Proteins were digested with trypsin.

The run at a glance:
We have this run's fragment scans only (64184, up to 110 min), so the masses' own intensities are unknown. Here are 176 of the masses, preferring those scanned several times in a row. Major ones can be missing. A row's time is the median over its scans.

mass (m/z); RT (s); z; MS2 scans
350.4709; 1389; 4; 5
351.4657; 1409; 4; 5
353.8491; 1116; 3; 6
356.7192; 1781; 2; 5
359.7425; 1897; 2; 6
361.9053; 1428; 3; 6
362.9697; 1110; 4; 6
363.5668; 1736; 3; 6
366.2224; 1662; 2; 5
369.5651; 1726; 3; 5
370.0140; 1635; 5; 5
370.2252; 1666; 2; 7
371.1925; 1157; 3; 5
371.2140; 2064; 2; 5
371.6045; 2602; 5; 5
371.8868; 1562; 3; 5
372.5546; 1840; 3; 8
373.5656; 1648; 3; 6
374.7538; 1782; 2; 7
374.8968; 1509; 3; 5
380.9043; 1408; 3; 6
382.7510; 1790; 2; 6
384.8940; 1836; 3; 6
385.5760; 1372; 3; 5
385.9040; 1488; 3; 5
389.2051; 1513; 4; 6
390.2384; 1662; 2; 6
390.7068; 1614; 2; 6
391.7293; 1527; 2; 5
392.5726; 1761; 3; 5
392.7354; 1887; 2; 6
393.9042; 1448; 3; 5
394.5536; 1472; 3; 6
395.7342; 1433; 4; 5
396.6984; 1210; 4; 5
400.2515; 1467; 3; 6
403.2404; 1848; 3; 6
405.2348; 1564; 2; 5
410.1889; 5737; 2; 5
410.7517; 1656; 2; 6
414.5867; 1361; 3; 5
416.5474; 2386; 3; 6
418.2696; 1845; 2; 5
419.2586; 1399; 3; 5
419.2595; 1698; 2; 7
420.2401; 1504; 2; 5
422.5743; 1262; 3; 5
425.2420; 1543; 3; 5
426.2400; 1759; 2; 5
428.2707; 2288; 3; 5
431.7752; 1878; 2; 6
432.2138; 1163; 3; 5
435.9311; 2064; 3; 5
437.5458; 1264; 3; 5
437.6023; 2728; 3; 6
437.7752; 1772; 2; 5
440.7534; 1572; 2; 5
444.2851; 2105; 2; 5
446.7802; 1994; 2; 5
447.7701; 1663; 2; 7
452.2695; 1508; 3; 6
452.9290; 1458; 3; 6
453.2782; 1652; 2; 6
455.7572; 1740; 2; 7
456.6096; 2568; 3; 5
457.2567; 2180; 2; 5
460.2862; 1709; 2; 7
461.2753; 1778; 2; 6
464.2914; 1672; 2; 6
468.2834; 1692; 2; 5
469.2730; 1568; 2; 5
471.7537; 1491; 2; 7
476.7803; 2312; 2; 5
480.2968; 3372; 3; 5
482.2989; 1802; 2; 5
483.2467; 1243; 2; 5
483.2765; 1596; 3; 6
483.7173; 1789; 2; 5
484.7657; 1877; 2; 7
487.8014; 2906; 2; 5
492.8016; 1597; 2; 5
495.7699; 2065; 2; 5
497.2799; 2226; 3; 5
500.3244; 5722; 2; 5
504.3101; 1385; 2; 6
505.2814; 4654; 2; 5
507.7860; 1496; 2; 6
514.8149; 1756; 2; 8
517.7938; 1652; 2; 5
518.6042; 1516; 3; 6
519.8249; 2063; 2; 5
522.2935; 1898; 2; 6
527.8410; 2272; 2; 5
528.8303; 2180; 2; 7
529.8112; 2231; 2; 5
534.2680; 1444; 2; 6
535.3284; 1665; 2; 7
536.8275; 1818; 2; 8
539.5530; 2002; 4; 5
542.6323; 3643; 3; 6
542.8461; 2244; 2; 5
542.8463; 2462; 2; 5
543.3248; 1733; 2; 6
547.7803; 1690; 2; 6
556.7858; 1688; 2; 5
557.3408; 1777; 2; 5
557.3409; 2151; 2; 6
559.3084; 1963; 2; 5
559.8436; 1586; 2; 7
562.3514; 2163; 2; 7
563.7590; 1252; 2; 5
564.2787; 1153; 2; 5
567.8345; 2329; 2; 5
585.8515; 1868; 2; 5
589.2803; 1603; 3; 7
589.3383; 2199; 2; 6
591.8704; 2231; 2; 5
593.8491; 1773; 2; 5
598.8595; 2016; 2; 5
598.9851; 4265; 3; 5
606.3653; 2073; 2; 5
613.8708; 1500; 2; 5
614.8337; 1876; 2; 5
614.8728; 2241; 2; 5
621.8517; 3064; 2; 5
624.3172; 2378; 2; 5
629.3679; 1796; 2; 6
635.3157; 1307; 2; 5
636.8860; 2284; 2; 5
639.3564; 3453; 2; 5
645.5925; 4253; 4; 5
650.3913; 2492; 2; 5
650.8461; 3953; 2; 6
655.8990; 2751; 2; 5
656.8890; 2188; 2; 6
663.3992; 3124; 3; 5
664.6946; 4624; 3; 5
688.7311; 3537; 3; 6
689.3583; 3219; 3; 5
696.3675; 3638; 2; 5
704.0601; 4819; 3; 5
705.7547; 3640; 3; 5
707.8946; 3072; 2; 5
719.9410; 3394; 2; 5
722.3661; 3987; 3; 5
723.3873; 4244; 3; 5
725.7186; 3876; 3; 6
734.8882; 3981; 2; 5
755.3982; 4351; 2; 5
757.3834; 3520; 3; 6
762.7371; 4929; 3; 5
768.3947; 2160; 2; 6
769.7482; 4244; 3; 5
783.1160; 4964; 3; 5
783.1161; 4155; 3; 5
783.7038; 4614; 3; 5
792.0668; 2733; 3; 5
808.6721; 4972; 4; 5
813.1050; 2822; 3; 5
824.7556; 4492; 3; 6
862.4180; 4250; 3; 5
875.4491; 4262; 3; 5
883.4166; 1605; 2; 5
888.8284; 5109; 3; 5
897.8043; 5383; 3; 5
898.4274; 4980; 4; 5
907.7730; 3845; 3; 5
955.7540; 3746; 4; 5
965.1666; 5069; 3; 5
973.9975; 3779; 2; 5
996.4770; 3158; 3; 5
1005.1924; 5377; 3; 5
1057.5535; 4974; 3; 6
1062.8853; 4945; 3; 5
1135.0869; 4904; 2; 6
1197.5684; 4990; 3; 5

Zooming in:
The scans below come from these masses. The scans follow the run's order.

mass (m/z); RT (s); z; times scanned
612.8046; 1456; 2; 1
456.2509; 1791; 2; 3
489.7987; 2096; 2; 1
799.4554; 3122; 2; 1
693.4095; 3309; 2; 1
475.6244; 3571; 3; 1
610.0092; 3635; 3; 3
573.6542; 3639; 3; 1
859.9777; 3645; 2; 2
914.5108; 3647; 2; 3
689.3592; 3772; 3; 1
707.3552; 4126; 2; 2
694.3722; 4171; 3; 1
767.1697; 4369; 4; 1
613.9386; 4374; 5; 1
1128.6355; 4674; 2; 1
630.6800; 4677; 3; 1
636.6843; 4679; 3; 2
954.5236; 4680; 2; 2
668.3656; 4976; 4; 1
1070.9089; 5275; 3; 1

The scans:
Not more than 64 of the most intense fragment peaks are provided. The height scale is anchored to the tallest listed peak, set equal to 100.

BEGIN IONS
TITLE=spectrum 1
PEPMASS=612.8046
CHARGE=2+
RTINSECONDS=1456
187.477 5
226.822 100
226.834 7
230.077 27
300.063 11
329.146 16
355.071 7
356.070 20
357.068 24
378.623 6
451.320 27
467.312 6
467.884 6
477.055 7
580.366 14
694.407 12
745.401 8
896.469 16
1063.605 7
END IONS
Explained peaks: no ion series assigned
Putative IDs: unassigned

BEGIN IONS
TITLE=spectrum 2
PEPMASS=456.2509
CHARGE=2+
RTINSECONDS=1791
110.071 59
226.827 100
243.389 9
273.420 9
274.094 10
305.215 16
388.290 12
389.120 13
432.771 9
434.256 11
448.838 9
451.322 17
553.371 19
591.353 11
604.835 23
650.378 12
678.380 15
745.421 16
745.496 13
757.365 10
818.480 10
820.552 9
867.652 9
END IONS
Explained peaks: no ion series assigned
Putative IDs: not identified

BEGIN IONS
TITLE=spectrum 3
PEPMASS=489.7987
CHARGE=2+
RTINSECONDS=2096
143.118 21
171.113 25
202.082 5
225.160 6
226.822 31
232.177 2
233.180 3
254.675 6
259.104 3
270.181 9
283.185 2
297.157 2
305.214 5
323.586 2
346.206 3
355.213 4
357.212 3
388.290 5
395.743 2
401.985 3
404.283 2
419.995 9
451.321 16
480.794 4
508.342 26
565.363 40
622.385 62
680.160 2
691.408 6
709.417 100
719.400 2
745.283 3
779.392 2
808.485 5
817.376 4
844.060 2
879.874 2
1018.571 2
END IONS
Explained peaks: y1 451.321, y2 508.342, y3 565.363, y4 622.385, y5 709.417, y5++ 355.213, y6 808.485, b2 171.113, b3 270.181, b4 357.212, y5-H2O 691.408, y5-H2O++ 346.206, y6-H2O++ 395.743, a2 143.118, parent-H2O++ 480.794, int. SGG 202.082, int. SGGG 259.104, cleaved tag 305.214
Putative IDs:
1. GLVSGGGK[TMTpro] (prob. 0.99)

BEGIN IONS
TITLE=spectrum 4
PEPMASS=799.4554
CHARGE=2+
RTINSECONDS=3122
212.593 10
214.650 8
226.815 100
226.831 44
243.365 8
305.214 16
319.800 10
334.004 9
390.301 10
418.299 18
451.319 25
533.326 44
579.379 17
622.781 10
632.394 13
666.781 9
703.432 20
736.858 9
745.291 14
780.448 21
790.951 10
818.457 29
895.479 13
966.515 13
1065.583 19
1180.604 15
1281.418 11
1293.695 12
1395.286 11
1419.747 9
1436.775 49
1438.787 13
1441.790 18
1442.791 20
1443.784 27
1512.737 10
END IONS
Explained peaks: y1 451.319, y3 579.379, y5 780.448, y6 895.479, y7 966.515, y8 1065.583, y9 1180.604, b1 418.299, b2 533.326, b3 632.394, b4 703.432, b5 818.457, a1 390.301, cleaved tag 305.214
Putative IDs:
1. [TMTpro]-LN[Deamidated]VADNSGAK[TMTpro] (prob. 0.99)

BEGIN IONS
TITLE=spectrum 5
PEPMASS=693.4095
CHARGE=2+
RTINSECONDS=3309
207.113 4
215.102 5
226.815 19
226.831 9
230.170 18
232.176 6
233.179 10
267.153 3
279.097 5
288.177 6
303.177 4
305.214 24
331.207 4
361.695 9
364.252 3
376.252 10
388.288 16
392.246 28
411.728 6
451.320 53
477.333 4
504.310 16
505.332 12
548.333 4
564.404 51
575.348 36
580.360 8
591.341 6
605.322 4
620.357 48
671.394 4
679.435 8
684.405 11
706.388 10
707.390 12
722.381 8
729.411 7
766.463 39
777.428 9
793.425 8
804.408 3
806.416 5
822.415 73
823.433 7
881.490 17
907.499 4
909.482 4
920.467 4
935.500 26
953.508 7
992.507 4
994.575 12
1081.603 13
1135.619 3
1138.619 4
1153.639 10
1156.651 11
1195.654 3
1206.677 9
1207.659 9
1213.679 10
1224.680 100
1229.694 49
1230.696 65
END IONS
Explained peaks: y1 451.320, y2 564.404, y3 679.435, y4 766.463, y5 881.490, y6 994.575, b1 392.246, b2 505.332, b3 620.357, b4 707.390, b5 822.415, b6 935.500, b5-H2O 804.408, a1 364.252, a2 477.333, parent-H2O++ 684.405, cleaved tag 305.214
Putative IDs:
1. [TMTpro]-SLDSDLK[TMTpro] (prob. 0.99)

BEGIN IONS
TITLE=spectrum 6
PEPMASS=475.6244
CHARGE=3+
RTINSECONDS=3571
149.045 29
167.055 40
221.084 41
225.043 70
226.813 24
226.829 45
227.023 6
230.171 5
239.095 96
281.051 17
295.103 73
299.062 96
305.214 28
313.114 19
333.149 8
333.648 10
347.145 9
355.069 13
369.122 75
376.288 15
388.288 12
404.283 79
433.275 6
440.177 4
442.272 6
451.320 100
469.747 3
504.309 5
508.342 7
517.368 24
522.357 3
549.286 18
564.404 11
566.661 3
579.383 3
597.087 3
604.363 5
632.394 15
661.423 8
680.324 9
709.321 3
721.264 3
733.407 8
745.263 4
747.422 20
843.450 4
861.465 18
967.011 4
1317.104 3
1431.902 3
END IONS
Explained peaks: y1 451.320, y2 564.404, b1 404.283, b2 517.368, b3 632.394, b4 747.422, b5 861.465, y3-NH3 661.423, b5-H2O 843.450, a1 376.288, cleaved tag 305.214
Putative IDs:
1. [TMTpro]-VIDDNLK[TMTpro] (prob. 0.99)

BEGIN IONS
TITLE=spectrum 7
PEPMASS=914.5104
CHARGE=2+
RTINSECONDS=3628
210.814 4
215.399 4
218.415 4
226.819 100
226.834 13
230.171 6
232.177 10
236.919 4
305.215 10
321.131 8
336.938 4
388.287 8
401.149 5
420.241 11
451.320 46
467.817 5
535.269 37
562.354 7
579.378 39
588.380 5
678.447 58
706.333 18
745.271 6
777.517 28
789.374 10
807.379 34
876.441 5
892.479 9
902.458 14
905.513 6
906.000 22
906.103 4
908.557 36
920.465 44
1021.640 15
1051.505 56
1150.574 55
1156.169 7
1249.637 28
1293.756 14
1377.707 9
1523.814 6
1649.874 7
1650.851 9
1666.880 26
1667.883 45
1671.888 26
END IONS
Explained peaks: y1 451.320, y2 579.378, y3 678.447, y4 777.517, y5 908.557, y6 1021.640, y9 1293.756, b1 420.241, b2 535.269, b4 706.333, b5 807.379, b6 920.465, b7 1051.505, b8 1150.574, b9 1249.637, b10 1377.707, y2-NH3 562.354, b5-H2O 789.374, b6-H2O 902.458, parent-H2O++ 905.513, parent-NH3++ 906.000, cleaved tag 305.215
Putative IDs:
1. [TMTpro]-DDGNTIMVVQK[TMTpro] (prob. 0.99)

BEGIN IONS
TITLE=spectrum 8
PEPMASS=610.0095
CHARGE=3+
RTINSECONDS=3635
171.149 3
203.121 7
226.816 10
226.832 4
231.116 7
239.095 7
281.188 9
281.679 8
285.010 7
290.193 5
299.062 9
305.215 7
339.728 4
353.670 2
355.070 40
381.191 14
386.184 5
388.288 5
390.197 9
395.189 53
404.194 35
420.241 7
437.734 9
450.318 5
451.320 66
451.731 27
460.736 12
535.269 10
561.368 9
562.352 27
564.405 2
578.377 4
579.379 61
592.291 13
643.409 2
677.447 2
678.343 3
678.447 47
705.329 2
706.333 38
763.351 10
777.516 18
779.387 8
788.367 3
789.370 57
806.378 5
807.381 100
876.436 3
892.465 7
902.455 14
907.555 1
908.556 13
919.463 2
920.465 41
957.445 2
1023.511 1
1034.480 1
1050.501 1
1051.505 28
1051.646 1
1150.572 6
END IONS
Same neutral mass as scan 7, at another charge and at about the same time. Recurring here: that scan's b6, b7, b8, y1, y2, y3, y4 and y5.
Explained peaks: y1 451.320, y2 579.379, y2++ 290.193, y3 678.447, y3++ 339.728, y4 777.516, y5 908.556, b1 420.241, b2 535.269, b3 592.291, b4 706.333, b5 807.381, b6 920.465, b7 1051.505, b8 1150.572, y2-H2O 561.368, y2-NH3 562.352, y2-NH3++ 281.679, b5-H2O 789.370, b6-H2O 902.455, b7-NH3 1034.480, a4 678.343, a5 779.387, a6 892.465, a7 1023.511, int. MV-CO 203.121, int. MV 231.116, cleaved tag 305.215
Putative IDs:
1. [TMTpro]-DDGNTIMVVQK[TMTpro] (prob. 0.99)

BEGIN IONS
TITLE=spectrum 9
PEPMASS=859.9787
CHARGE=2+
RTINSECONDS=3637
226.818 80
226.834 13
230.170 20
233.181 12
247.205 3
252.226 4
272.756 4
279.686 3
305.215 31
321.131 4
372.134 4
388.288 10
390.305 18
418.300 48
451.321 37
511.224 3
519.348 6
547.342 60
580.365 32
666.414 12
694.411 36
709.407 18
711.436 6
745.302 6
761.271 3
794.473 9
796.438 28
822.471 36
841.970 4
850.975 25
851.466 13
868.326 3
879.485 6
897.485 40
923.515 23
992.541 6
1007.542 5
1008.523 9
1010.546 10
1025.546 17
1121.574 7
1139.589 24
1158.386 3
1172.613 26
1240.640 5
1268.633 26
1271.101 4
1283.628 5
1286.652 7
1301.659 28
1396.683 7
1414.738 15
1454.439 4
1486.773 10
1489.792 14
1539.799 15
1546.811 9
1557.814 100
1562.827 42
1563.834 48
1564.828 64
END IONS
Explained peaks: y1 451.321, y2 580.365, y3 709.407, y4 796.438, y5 897.485, y6 1025.546, y7 1172.613, y8 1301.659, b1 418.300, b2 547.342, b3 694.411, b4 822.471, b5 923.515, b6 1010.546, b7 1139.589, b8 1268.633, y6-H2O 1007.542, y6-NH3 1008.523, b6-H2O 992.541, b7-H2O 1121.574, a1 390.305, a2 519.348, a3 666.414, a4 794.473, a8 1240.640, parent-H2O++ 850.975, parent-NH3++ 851.466, cleaved tag 305.215
Putative IDs:
1. [TMTpro]-LEFQTSEEK[TMTpro] (prob. 0.99)

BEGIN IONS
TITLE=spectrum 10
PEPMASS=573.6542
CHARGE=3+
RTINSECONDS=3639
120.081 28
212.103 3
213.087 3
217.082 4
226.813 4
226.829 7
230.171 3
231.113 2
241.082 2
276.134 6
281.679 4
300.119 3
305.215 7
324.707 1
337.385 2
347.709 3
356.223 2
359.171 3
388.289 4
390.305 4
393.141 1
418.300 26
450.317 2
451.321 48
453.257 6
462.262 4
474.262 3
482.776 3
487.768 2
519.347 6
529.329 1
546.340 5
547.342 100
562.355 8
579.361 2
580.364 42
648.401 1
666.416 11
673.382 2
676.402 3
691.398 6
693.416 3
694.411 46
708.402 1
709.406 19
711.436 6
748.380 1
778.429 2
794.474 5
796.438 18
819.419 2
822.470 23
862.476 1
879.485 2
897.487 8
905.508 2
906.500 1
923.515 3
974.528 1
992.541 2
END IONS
Same neutral mass as scan 9, in a different charge state and at about the same time. Shared peaks include scan 9's b3, b4, b5, y1, y2, y3, y4 and y5.
Explained peaks: y1 451.321, y2 580.364, y3 709.406, y4 796.438, y5 897.487, b1 418.300, b2 547.342, b3 694.411, b4 822.470, b5 923.515, y2-H2O 562.355, y2-H2O++ 281.679, y3-H2O 691.398, y4-H2O 778.429, b2-H2O 529.329, b3-H2O 676.402, b5-H2O 905.508, b5-NH3 906.500, b6-H2O 992.541, a1 390.305, a2 519.347, a3 666.416, a4 794.474, int. SE 217.082, int. FQ 276.134, immonium F 120.081, cleaved tag 305.215
Putative IDs:
1. [TMTpro]-LEFQTSEEK[TMTpro] (prob. 0.99)

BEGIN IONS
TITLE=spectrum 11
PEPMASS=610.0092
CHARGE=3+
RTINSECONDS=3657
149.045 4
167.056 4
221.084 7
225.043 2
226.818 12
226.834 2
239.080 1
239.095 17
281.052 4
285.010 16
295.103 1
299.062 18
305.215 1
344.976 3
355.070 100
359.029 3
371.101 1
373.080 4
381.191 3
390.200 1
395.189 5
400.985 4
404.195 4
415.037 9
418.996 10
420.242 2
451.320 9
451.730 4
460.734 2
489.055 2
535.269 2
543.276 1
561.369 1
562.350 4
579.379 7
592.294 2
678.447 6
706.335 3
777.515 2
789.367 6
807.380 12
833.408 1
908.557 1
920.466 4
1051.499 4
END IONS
Same neutral mass as scan 7, at another charge and at about the same time. The peaks in common include scan 7's b5, b6, b7, y1, y2, y3, y4 and y5.
Explained peaks: y1 451.320, y2 579.379, y3 678.447, y4 777.515, y5 908.557, b1 420.242, b2 535.269, b3 592.294, b4 706.335, b5 807.380, b6 920.466, b7 1051.499, y2-H2O 561.369, y2-NH3 562.350, b5-H2O 789.367, cleaved tag 305.215
Putative IDs:
1. [TMTpro]-DDGNTIMVVQK[TMTpro] (prob. 0.99)

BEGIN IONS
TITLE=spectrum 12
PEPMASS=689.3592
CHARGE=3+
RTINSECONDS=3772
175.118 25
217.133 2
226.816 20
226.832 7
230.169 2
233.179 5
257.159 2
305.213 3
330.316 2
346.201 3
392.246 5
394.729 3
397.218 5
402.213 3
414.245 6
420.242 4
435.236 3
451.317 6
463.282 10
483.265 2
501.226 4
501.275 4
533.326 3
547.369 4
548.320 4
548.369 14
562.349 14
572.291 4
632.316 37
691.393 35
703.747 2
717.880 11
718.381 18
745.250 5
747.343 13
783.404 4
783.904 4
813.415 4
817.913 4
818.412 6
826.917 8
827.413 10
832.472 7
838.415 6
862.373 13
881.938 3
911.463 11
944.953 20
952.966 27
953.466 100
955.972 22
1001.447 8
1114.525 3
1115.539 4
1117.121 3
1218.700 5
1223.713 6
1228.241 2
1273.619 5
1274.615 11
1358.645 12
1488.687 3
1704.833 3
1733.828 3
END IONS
Explained peaks: y1 175.118, y4 414.245, y5 501.275, y6 632.316, y7 747.343, y8 862.373, b1 392.246, b2 463.282, b3 562.349, b4 691.393, b10++ 717.880, b11++ 783.404, b12++ 826.917, y4-NH3 397.218, y5-H2O 483.265, y9-NH3 1001.447, y9-NH3++ 501.226, y10-NH3 1114.525, y12-NH3 1358.645, b12-H2O++ 817.913, cleaved tag 305.213, b10++ isotope 718.381, b11++ isotope 783.904, b12-H2O++ isotope 818.412, b12++ isotope 827.413
Putative IDs:
1. [TMTpro]-SAVEPFIRDDMSPAAR (prob. 0.99)

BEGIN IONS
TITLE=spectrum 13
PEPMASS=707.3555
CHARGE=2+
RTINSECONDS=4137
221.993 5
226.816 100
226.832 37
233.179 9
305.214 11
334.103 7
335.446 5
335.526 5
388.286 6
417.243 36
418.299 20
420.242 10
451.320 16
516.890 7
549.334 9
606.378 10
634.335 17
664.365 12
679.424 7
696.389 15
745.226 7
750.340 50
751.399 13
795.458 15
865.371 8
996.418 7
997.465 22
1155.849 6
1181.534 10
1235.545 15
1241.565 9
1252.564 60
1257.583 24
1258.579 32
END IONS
Explained peaks: y3 417.243, y6 750.340, y7 865.371, y8 996.418, b1 418.299, b2 549.334, b3 664.365, b4 751.399, b6 997.465, cleaved tag 305.214
Putative IDs:
1. [TMTpro]-LMDSMDLER (prob. 0.99)

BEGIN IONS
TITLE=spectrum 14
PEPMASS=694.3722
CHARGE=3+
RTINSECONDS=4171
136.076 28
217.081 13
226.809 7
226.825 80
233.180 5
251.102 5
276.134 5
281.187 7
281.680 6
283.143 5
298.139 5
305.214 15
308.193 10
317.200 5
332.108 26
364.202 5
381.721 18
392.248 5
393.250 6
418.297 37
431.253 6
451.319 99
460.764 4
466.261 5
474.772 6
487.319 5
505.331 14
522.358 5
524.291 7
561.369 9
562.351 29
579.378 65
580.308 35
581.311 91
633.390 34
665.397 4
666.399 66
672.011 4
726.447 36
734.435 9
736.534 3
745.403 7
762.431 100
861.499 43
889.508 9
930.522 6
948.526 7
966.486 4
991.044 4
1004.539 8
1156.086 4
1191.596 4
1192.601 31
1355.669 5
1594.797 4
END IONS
Explained peaks: y1 451.319, y2 579.378, y3 726.447, y4 889.508, y5 1004.539, b1 418.297, b2 505.331, b3 633.390, b4 762.431, b5 861.499, b6 948.526, b8 1192.601, b9 1355.669, y2-H2O 561.369, y2-NH3 562.351, y2-NH3++ 281.680, b2-H2O 487.319, b4-NH3 745.403, b6-H2O 930.522, a4 734.435, int. SE 217.081, int. FQ 276.134, int. SED 332.108, immonium Y 136.076, cleaved tag 305.214
Putative IDs:
1. [TMTpro]-LSQEVSEDYFQK[TMTpro] (prob. 0.99)

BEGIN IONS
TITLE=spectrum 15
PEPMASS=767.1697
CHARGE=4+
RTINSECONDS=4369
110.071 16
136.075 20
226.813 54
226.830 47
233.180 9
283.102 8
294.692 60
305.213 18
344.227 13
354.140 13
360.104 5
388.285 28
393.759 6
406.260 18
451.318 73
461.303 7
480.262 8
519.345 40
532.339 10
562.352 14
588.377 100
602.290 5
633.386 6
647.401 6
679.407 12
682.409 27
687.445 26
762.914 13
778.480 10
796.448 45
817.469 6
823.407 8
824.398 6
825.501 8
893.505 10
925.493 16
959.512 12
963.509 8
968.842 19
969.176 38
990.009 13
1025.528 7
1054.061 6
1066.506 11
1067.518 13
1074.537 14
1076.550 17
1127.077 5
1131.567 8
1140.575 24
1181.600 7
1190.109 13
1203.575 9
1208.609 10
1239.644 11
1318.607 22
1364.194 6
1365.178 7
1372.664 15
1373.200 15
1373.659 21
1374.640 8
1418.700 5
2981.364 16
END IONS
Explained peaks: y1 451.318, y2 588.377, y2++ 294.692, y3 687.445, y3++ 344.227, y4++ 393.759, b1 406.260, b2 519.345, b3 682.409, b4 796.448, b5 959.512, b6 1074.537, b7 1203.575, b8 1318.607, b10++ 925.493, b11++ 990.009, b12++ 1025.528, b14++ 1140.575, b15++ 1190.109, b16++ 1239.644, b14-H2O++ 1131.567, b15-NH3++ 1181.600, parent-NH3++++ 762.914, int. DED 360.104, int. K[TMTpro]E 562.352, int. K[TMTpro]EA 633.386, int. DVK[TMTpro] 647.401, immonium H 110.071, immonium Y 136.075, cleaved tag 305.213
Putative IDs:
1. [TMTpro]-TIYNYDEDVK[TMTpro]EATEVVHK[TMTpro] (prob. 0.99)

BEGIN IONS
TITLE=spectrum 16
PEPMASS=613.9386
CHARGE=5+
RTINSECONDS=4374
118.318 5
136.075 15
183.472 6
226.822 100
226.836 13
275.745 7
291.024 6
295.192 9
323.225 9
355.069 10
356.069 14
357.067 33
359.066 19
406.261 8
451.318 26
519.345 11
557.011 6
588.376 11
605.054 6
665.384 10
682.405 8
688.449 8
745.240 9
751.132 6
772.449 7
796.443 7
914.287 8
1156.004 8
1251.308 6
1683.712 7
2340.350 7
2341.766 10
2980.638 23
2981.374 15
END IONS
Same neutral mass as scan 15, in a different charge state and at about the same time. The peaks in common include scan 15's b1, b2, b3, b4, y1 and y2.
Explained peaks: y1 451.318, y2 588.376, b1 406.261, b2 519.345, b3 682.405, b4 796.443, immonium Y 136.075
Putative IDs:
1. [TMTpro]-TIYNYDEDVK[TMTpro]EATEVVHK[TMTpro] (prob. 0.90)

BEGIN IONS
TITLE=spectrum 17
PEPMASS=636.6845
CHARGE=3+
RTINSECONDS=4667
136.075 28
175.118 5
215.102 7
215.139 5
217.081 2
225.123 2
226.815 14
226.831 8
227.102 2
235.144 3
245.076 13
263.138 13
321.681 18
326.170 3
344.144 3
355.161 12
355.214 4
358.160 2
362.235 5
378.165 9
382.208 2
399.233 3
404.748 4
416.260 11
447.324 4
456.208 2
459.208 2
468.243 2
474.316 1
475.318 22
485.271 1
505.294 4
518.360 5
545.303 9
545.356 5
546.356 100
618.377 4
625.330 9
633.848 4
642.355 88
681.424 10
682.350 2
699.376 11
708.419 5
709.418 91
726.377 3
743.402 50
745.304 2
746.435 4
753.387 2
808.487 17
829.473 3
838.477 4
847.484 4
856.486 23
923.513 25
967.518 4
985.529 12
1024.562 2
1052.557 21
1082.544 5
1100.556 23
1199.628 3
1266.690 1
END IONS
Explained peaks: y1 175.118, y3 416.260, y4 545.303, y5 642.355, y5++ 321.681, y6 743.402, y7 856.486, y8 985.529, y9 1100.556, y10 1199.628, b1 362.235, b2 475.318, b3 546.356, b4 709.418, b5 808.487, b6 923.513, b7 1052.557, b9 1266.690, y3-NH3 399.233, y5-NH3 625.330, y6-NH3 726.377, y7-H2O 838.477, y8-H2O 967.518, y9-H2O 1082.544, a2 447.324, a3 518.360, a4 681.424, a7 1024.562, int. VD 215.102, int. LT 215.139, int. DE-CO 217.081, int. PE 227.102, int. YV-CO 235.144, int. DE 245.076, int. YV 263.138, int. VDE 344.144, int. PEQ 355.161, int. DEL 358.160, int. YVD 378.165, int. TPEQ 456.208, int. DELT 459.208, int. PEQI 468.243, immonium Y 136.075
Putative IDs:
1. [TMTpro]-GLAYVDELTPEQIR (prob. 0.99)

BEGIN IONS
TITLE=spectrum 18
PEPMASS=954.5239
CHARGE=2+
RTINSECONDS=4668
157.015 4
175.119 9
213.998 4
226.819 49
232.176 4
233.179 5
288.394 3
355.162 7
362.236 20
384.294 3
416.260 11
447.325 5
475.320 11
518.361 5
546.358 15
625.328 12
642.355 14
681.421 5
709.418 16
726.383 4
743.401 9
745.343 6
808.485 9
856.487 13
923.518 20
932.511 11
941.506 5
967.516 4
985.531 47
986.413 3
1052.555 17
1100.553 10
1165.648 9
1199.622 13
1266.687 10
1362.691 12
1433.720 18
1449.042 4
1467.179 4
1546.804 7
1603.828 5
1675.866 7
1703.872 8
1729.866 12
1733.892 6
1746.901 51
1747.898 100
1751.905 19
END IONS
Same neutral mass as scan 17, at another charge and at about the same time. Recurring here: scan 17's y1, y3, y5, y6, y7, y8, y9 and y10.
Explained peaks: y1 175.119, y3 416.260, y5 642.355, y6 743.401, y7 856.487, y8 985.531, y9 1100.553, y10 1199.622, y11 1362.691, y12 1433.720, y13 1546.804, b1 362.236, b2 475.320, b3 546.358, b4 709.418, b5 808.485, b6 923.518, b7 1052.555, b8 1165.648, b9 1266.687, y5-NH3 625.328, y6-NH3 726.383, y8-H2O 967.516, b12-NH3 1603.828, a2 447.325, a3 518.361, a4 681.421, int. PEQ 355.162
Putative IDs:
1. [TMTpro]-GLAYVDELTPEQIR (prob. 0.99)

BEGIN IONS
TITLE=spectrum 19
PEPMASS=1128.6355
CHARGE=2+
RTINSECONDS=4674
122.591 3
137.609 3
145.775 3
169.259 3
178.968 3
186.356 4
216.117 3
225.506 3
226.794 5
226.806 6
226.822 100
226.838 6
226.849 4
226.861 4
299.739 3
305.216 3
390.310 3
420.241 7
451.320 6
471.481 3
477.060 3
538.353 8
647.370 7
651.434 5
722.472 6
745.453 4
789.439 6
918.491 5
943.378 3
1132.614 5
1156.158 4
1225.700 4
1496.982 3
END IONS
Explained peaks: y1 451.320, y2 538.353, y3 651.434, y4 722.472, y9 1225.700, b1 420.241, b3 647.370, b5 789.439, b6 918.491, b8 1132.614, cleaved tag 305.216
Putative IDs:
1. [TMTpro]-DLNAAELTETTAALSK[TMTpro] (prob. 0.99)

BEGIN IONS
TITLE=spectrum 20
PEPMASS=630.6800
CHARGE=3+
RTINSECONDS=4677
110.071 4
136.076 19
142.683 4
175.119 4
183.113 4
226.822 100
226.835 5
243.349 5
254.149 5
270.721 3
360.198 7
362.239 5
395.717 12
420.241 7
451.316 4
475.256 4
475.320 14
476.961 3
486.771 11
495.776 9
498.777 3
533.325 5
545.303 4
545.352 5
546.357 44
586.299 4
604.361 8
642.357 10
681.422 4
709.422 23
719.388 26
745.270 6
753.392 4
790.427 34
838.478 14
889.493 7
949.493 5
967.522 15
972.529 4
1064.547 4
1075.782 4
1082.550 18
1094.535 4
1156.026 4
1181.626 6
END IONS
Against scan 17, the neutral mass is about 18.01 Da lighter. The peaks in common include scan 17's b1, b2, b3, b4, y1, y4 and y5. Moved by the same mass: that scan's y7 to 838.478, y8 to 967.522, y9 to 1082.550, y10 to 1181.626.
Explained peaks: y1 175.119, y4 545.303, y5 642.357, y7 838.478, y8 967.522, y9 1082.550, y10 1181.626, b1 362.239, b2 475.320, b3 546.357, b4 709.422, y8-H2O++ 475.256, y9-H2O 1064.547, a4 681.422, immonium Y 136.076
Putative IDs:
1. [TMTpro]-GLAYVDELT[Dehydrated]PEQIR (prob. 0.85)

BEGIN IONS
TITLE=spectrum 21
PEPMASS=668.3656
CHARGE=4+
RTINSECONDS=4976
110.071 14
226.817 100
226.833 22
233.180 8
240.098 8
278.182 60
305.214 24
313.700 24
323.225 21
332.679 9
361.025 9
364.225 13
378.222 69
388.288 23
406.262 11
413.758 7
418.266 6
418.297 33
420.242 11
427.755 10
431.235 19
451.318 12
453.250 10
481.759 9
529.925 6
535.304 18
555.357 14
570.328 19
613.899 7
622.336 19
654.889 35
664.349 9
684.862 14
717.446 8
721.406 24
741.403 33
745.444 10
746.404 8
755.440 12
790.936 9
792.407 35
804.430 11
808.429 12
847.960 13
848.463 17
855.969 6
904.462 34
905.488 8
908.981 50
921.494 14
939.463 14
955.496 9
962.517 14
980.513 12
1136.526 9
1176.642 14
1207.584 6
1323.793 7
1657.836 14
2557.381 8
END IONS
Explained peaks: y7++ 570.328, y9++ 684.862, y10++ 741.403, y11++ 790.936, y12++ 847.960, b1 406.262, b2 535.304, b3 664.349, b4 792.407, b5 905.488, cleaved tag 305.214, y12++ isotope 848.463
Putative IDs:
1. [TMTpro]-TEEQLANVLNDFEGAQK[TMTpro]R (prob. 0.99)

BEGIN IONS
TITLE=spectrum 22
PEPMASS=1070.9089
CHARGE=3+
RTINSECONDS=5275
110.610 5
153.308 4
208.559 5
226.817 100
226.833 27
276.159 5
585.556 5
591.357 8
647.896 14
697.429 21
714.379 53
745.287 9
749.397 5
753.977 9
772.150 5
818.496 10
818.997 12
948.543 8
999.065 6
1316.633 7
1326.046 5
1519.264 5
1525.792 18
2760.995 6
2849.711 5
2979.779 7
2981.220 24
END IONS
Explained peaks: y6 714.379, b4 749.397, b5++ 591.357, b6++ 647.896, b7++ 697.429, b8++ 753.977, b9++ 818.496, b11++ 948.543, b12++ 999.065, b9++ isotope 818.997
Putative IDs:
1. [TMTpro]-TDLDK[TMTpro]LVIEMETNGTIDPEEAIR (prob. 0.90)

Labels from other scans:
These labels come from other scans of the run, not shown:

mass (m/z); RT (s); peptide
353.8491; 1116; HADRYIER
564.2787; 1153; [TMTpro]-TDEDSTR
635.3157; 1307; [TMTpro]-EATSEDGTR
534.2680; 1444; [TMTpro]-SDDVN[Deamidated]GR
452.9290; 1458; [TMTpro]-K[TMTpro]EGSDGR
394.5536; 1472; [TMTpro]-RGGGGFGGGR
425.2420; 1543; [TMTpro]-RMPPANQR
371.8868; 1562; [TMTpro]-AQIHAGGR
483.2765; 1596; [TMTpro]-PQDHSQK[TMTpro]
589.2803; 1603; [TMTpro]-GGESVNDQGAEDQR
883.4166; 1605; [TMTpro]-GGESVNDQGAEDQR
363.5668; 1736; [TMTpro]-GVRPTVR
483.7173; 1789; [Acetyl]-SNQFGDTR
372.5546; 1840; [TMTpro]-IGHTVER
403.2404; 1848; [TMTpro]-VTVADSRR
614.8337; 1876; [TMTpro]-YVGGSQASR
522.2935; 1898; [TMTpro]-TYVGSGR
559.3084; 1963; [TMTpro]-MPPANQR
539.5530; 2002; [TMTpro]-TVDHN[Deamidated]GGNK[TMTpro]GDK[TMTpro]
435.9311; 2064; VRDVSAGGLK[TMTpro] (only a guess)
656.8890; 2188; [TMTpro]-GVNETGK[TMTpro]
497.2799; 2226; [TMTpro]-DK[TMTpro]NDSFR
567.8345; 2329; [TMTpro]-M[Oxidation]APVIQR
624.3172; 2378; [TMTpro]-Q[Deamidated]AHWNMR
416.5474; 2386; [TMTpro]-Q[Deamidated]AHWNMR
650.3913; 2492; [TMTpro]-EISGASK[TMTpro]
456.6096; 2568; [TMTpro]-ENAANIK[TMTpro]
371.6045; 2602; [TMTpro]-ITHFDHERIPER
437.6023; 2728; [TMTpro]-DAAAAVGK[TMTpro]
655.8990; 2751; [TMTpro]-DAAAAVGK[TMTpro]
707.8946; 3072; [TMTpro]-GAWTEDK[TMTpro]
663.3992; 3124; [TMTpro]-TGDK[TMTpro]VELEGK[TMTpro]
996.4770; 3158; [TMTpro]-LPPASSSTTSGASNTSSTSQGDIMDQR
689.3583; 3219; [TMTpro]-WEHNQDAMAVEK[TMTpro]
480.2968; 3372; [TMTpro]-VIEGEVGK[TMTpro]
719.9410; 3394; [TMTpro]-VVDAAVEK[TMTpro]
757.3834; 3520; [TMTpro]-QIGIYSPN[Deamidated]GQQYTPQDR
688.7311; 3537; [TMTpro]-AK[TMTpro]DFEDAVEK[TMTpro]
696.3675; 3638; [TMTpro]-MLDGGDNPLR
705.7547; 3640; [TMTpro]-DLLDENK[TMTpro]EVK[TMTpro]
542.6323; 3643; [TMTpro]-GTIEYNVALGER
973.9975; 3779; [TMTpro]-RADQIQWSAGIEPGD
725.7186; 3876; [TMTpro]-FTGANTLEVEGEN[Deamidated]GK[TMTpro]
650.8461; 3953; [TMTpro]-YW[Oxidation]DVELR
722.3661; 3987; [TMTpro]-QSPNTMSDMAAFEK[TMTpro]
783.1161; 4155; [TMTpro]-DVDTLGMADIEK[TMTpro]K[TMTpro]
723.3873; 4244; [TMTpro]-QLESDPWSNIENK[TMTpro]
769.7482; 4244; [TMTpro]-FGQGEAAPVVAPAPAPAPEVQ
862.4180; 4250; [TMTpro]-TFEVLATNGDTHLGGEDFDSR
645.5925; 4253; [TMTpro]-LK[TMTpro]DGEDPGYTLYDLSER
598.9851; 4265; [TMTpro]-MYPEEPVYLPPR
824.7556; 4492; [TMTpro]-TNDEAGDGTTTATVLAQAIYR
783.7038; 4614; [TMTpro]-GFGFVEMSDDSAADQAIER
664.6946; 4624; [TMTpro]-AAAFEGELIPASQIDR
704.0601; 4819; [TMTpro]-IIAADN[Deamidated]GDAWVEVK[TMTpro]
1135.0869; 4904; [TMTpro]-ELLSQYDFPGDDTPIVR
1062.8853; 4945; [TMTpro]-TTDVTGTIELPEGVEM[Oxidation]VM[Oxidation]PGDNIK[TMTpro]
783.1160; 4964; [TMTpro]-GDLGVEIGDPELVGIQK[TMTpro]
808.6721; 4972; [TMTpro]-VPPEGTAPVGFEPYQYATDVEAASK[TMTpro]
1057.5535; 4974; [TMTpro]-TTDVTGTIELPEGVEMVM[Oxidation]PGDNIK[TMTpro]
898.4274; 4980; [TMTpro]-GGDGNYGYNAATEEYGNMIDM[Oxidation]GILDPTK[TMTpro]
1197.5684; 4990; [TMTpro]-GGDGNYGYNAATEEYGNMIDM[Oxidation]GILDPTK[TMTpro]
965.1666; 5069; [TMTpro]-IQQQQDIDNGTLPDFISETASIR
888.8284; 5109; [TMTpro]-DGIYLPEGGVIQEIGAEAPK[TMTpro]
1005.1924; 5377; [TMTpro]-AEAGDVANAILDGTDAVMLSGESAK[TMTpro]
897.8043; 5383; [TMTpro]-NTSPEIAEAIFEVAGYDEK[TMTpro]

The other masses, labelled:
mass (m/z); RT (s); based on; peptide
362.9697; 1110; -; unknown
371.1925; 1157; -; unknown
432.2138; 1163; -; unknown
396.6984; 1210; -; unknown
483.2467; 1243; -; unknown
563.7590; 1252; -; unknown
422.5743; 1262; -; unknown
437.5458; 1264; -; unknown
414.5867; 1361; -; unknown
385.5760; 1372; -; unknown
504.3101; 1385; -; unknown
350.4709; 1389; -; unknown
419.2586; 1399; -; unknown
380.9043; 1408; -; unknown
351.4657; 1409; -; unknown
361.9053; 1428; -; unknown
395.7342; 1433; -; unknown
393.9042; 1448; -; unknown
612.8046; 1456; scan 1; unknown
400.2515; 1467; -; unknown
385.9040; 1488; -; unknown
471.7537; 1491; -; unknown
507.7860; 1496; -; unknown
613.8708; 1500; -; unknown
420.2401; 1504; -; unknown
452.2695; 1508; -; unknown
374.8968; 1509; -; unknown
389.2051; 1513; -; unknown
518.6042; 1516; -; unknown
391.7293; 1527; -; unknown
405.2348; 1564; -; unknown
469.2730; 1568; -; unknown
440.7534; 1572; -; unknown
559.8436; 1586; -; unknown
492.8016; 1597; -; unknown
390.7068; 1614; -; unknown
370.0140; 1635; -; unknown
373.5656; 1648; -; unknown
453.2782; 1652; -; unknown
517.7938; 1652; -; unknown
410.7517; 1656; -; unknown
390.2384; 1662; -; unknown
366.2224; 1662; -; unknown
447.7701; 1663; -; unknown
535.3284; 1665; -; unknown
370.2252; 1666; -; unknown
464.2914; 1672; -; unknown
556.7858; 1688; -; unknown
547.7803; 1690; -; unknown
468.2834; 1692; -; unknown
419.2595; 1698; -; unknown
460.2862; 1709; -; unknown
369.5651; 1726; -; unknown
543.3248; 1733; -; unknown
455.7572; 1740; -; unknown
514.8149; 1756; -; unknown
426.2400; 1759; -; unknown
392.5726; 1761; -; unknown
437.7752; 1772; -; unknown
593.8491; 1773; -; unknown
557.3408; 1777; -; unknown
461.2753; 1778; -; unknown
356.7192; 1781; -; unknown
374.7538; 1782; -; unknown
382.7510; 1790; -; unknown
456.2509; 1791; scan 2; unknown
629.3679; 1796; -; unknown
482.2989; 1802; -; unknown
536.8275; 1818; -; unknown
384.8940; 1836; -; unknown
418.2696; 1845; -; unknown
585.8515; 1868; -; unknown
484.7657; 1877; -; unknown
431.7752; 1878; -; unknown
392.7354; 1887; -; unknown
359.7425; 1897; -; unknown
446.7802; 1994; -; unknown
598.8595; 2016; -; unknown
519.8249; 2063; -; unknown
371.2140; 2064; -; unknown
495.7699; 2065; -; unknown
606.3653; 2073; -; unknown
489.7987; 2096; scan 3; GLVSGGGK[TMTpro]
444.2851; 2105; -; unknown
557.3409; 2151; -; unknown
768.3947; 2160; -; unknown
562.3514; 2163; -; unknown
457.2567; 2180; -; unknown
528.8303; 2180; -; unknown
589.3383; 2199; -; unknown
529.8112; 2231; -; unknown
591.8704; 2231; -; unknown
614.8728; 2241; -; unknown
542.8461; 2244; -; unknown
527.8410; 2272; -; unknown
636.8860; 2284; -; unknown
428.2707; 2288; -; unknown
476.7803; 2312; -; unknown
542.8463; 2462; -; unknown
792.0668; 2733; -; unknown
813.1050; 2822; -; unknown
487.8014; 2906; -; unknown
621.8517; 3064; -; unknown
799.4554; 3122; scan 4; [TMTpro]-LN[Deamidated]VADNSGAK[TMTpro]
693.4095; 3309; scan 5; [TMTpro]-SLDSDLK[TMTpro]
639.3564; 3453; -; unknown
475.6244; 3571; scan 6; [TMTpro]-VIDDNLK[TMTpro]
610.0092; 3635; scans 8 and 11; [TMTpro]-DDGNTIMVVQK[TMTpro]
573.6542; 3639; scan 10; [TMTpro]-LEFQTSEEK[TMTpro]
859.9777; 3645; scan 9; [TMTpro]-LEFQTSEEK[TMTpro]
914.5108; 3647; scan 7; [TMTpro]-DDGNTIMVVQK[TMTpro]
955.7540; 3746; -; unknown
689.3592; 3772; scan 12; [TMTpro]-SAVEPFIRDDMSPAAR
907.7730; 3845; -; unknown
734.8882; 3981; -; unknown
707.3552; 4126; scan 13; [TMTpro]-LMDSMDLER
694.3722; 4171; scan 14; [TMTpro]-LSQEVSEDYFQK[TMTpro]
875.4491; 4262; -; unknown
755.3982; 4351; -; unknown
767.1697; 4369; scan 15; [TMTpro]-TIYNYDEDVK[TMTpro]EATEVVHK[TMTpro]
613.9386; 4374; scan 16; [TMTpro]-TIYNYDEDVK[TMTpro]EATEVVHK[TMTpro]
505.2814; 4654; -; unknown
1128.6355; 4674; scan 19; [TMTpro]-DLNAAELTETTAALSK[TMTpro]
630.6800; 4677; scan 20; [TMTpro]-GLAYVDELT[Dehydrated]PEQIR
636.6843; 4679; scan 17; [TMTpro]-GLAYVDELTPEQIR
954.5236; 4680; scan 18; [TMTpro]-GLAYVDELTPEQIR
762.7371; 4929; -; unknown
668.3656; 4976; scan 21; [TMTpro]-TEEQLANVLNDFEGAQK[TMTpro]R
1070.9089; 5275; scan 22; [TMTpro]-TDLDK[TMTpro]LVIEMETNGTIDPEEAIR
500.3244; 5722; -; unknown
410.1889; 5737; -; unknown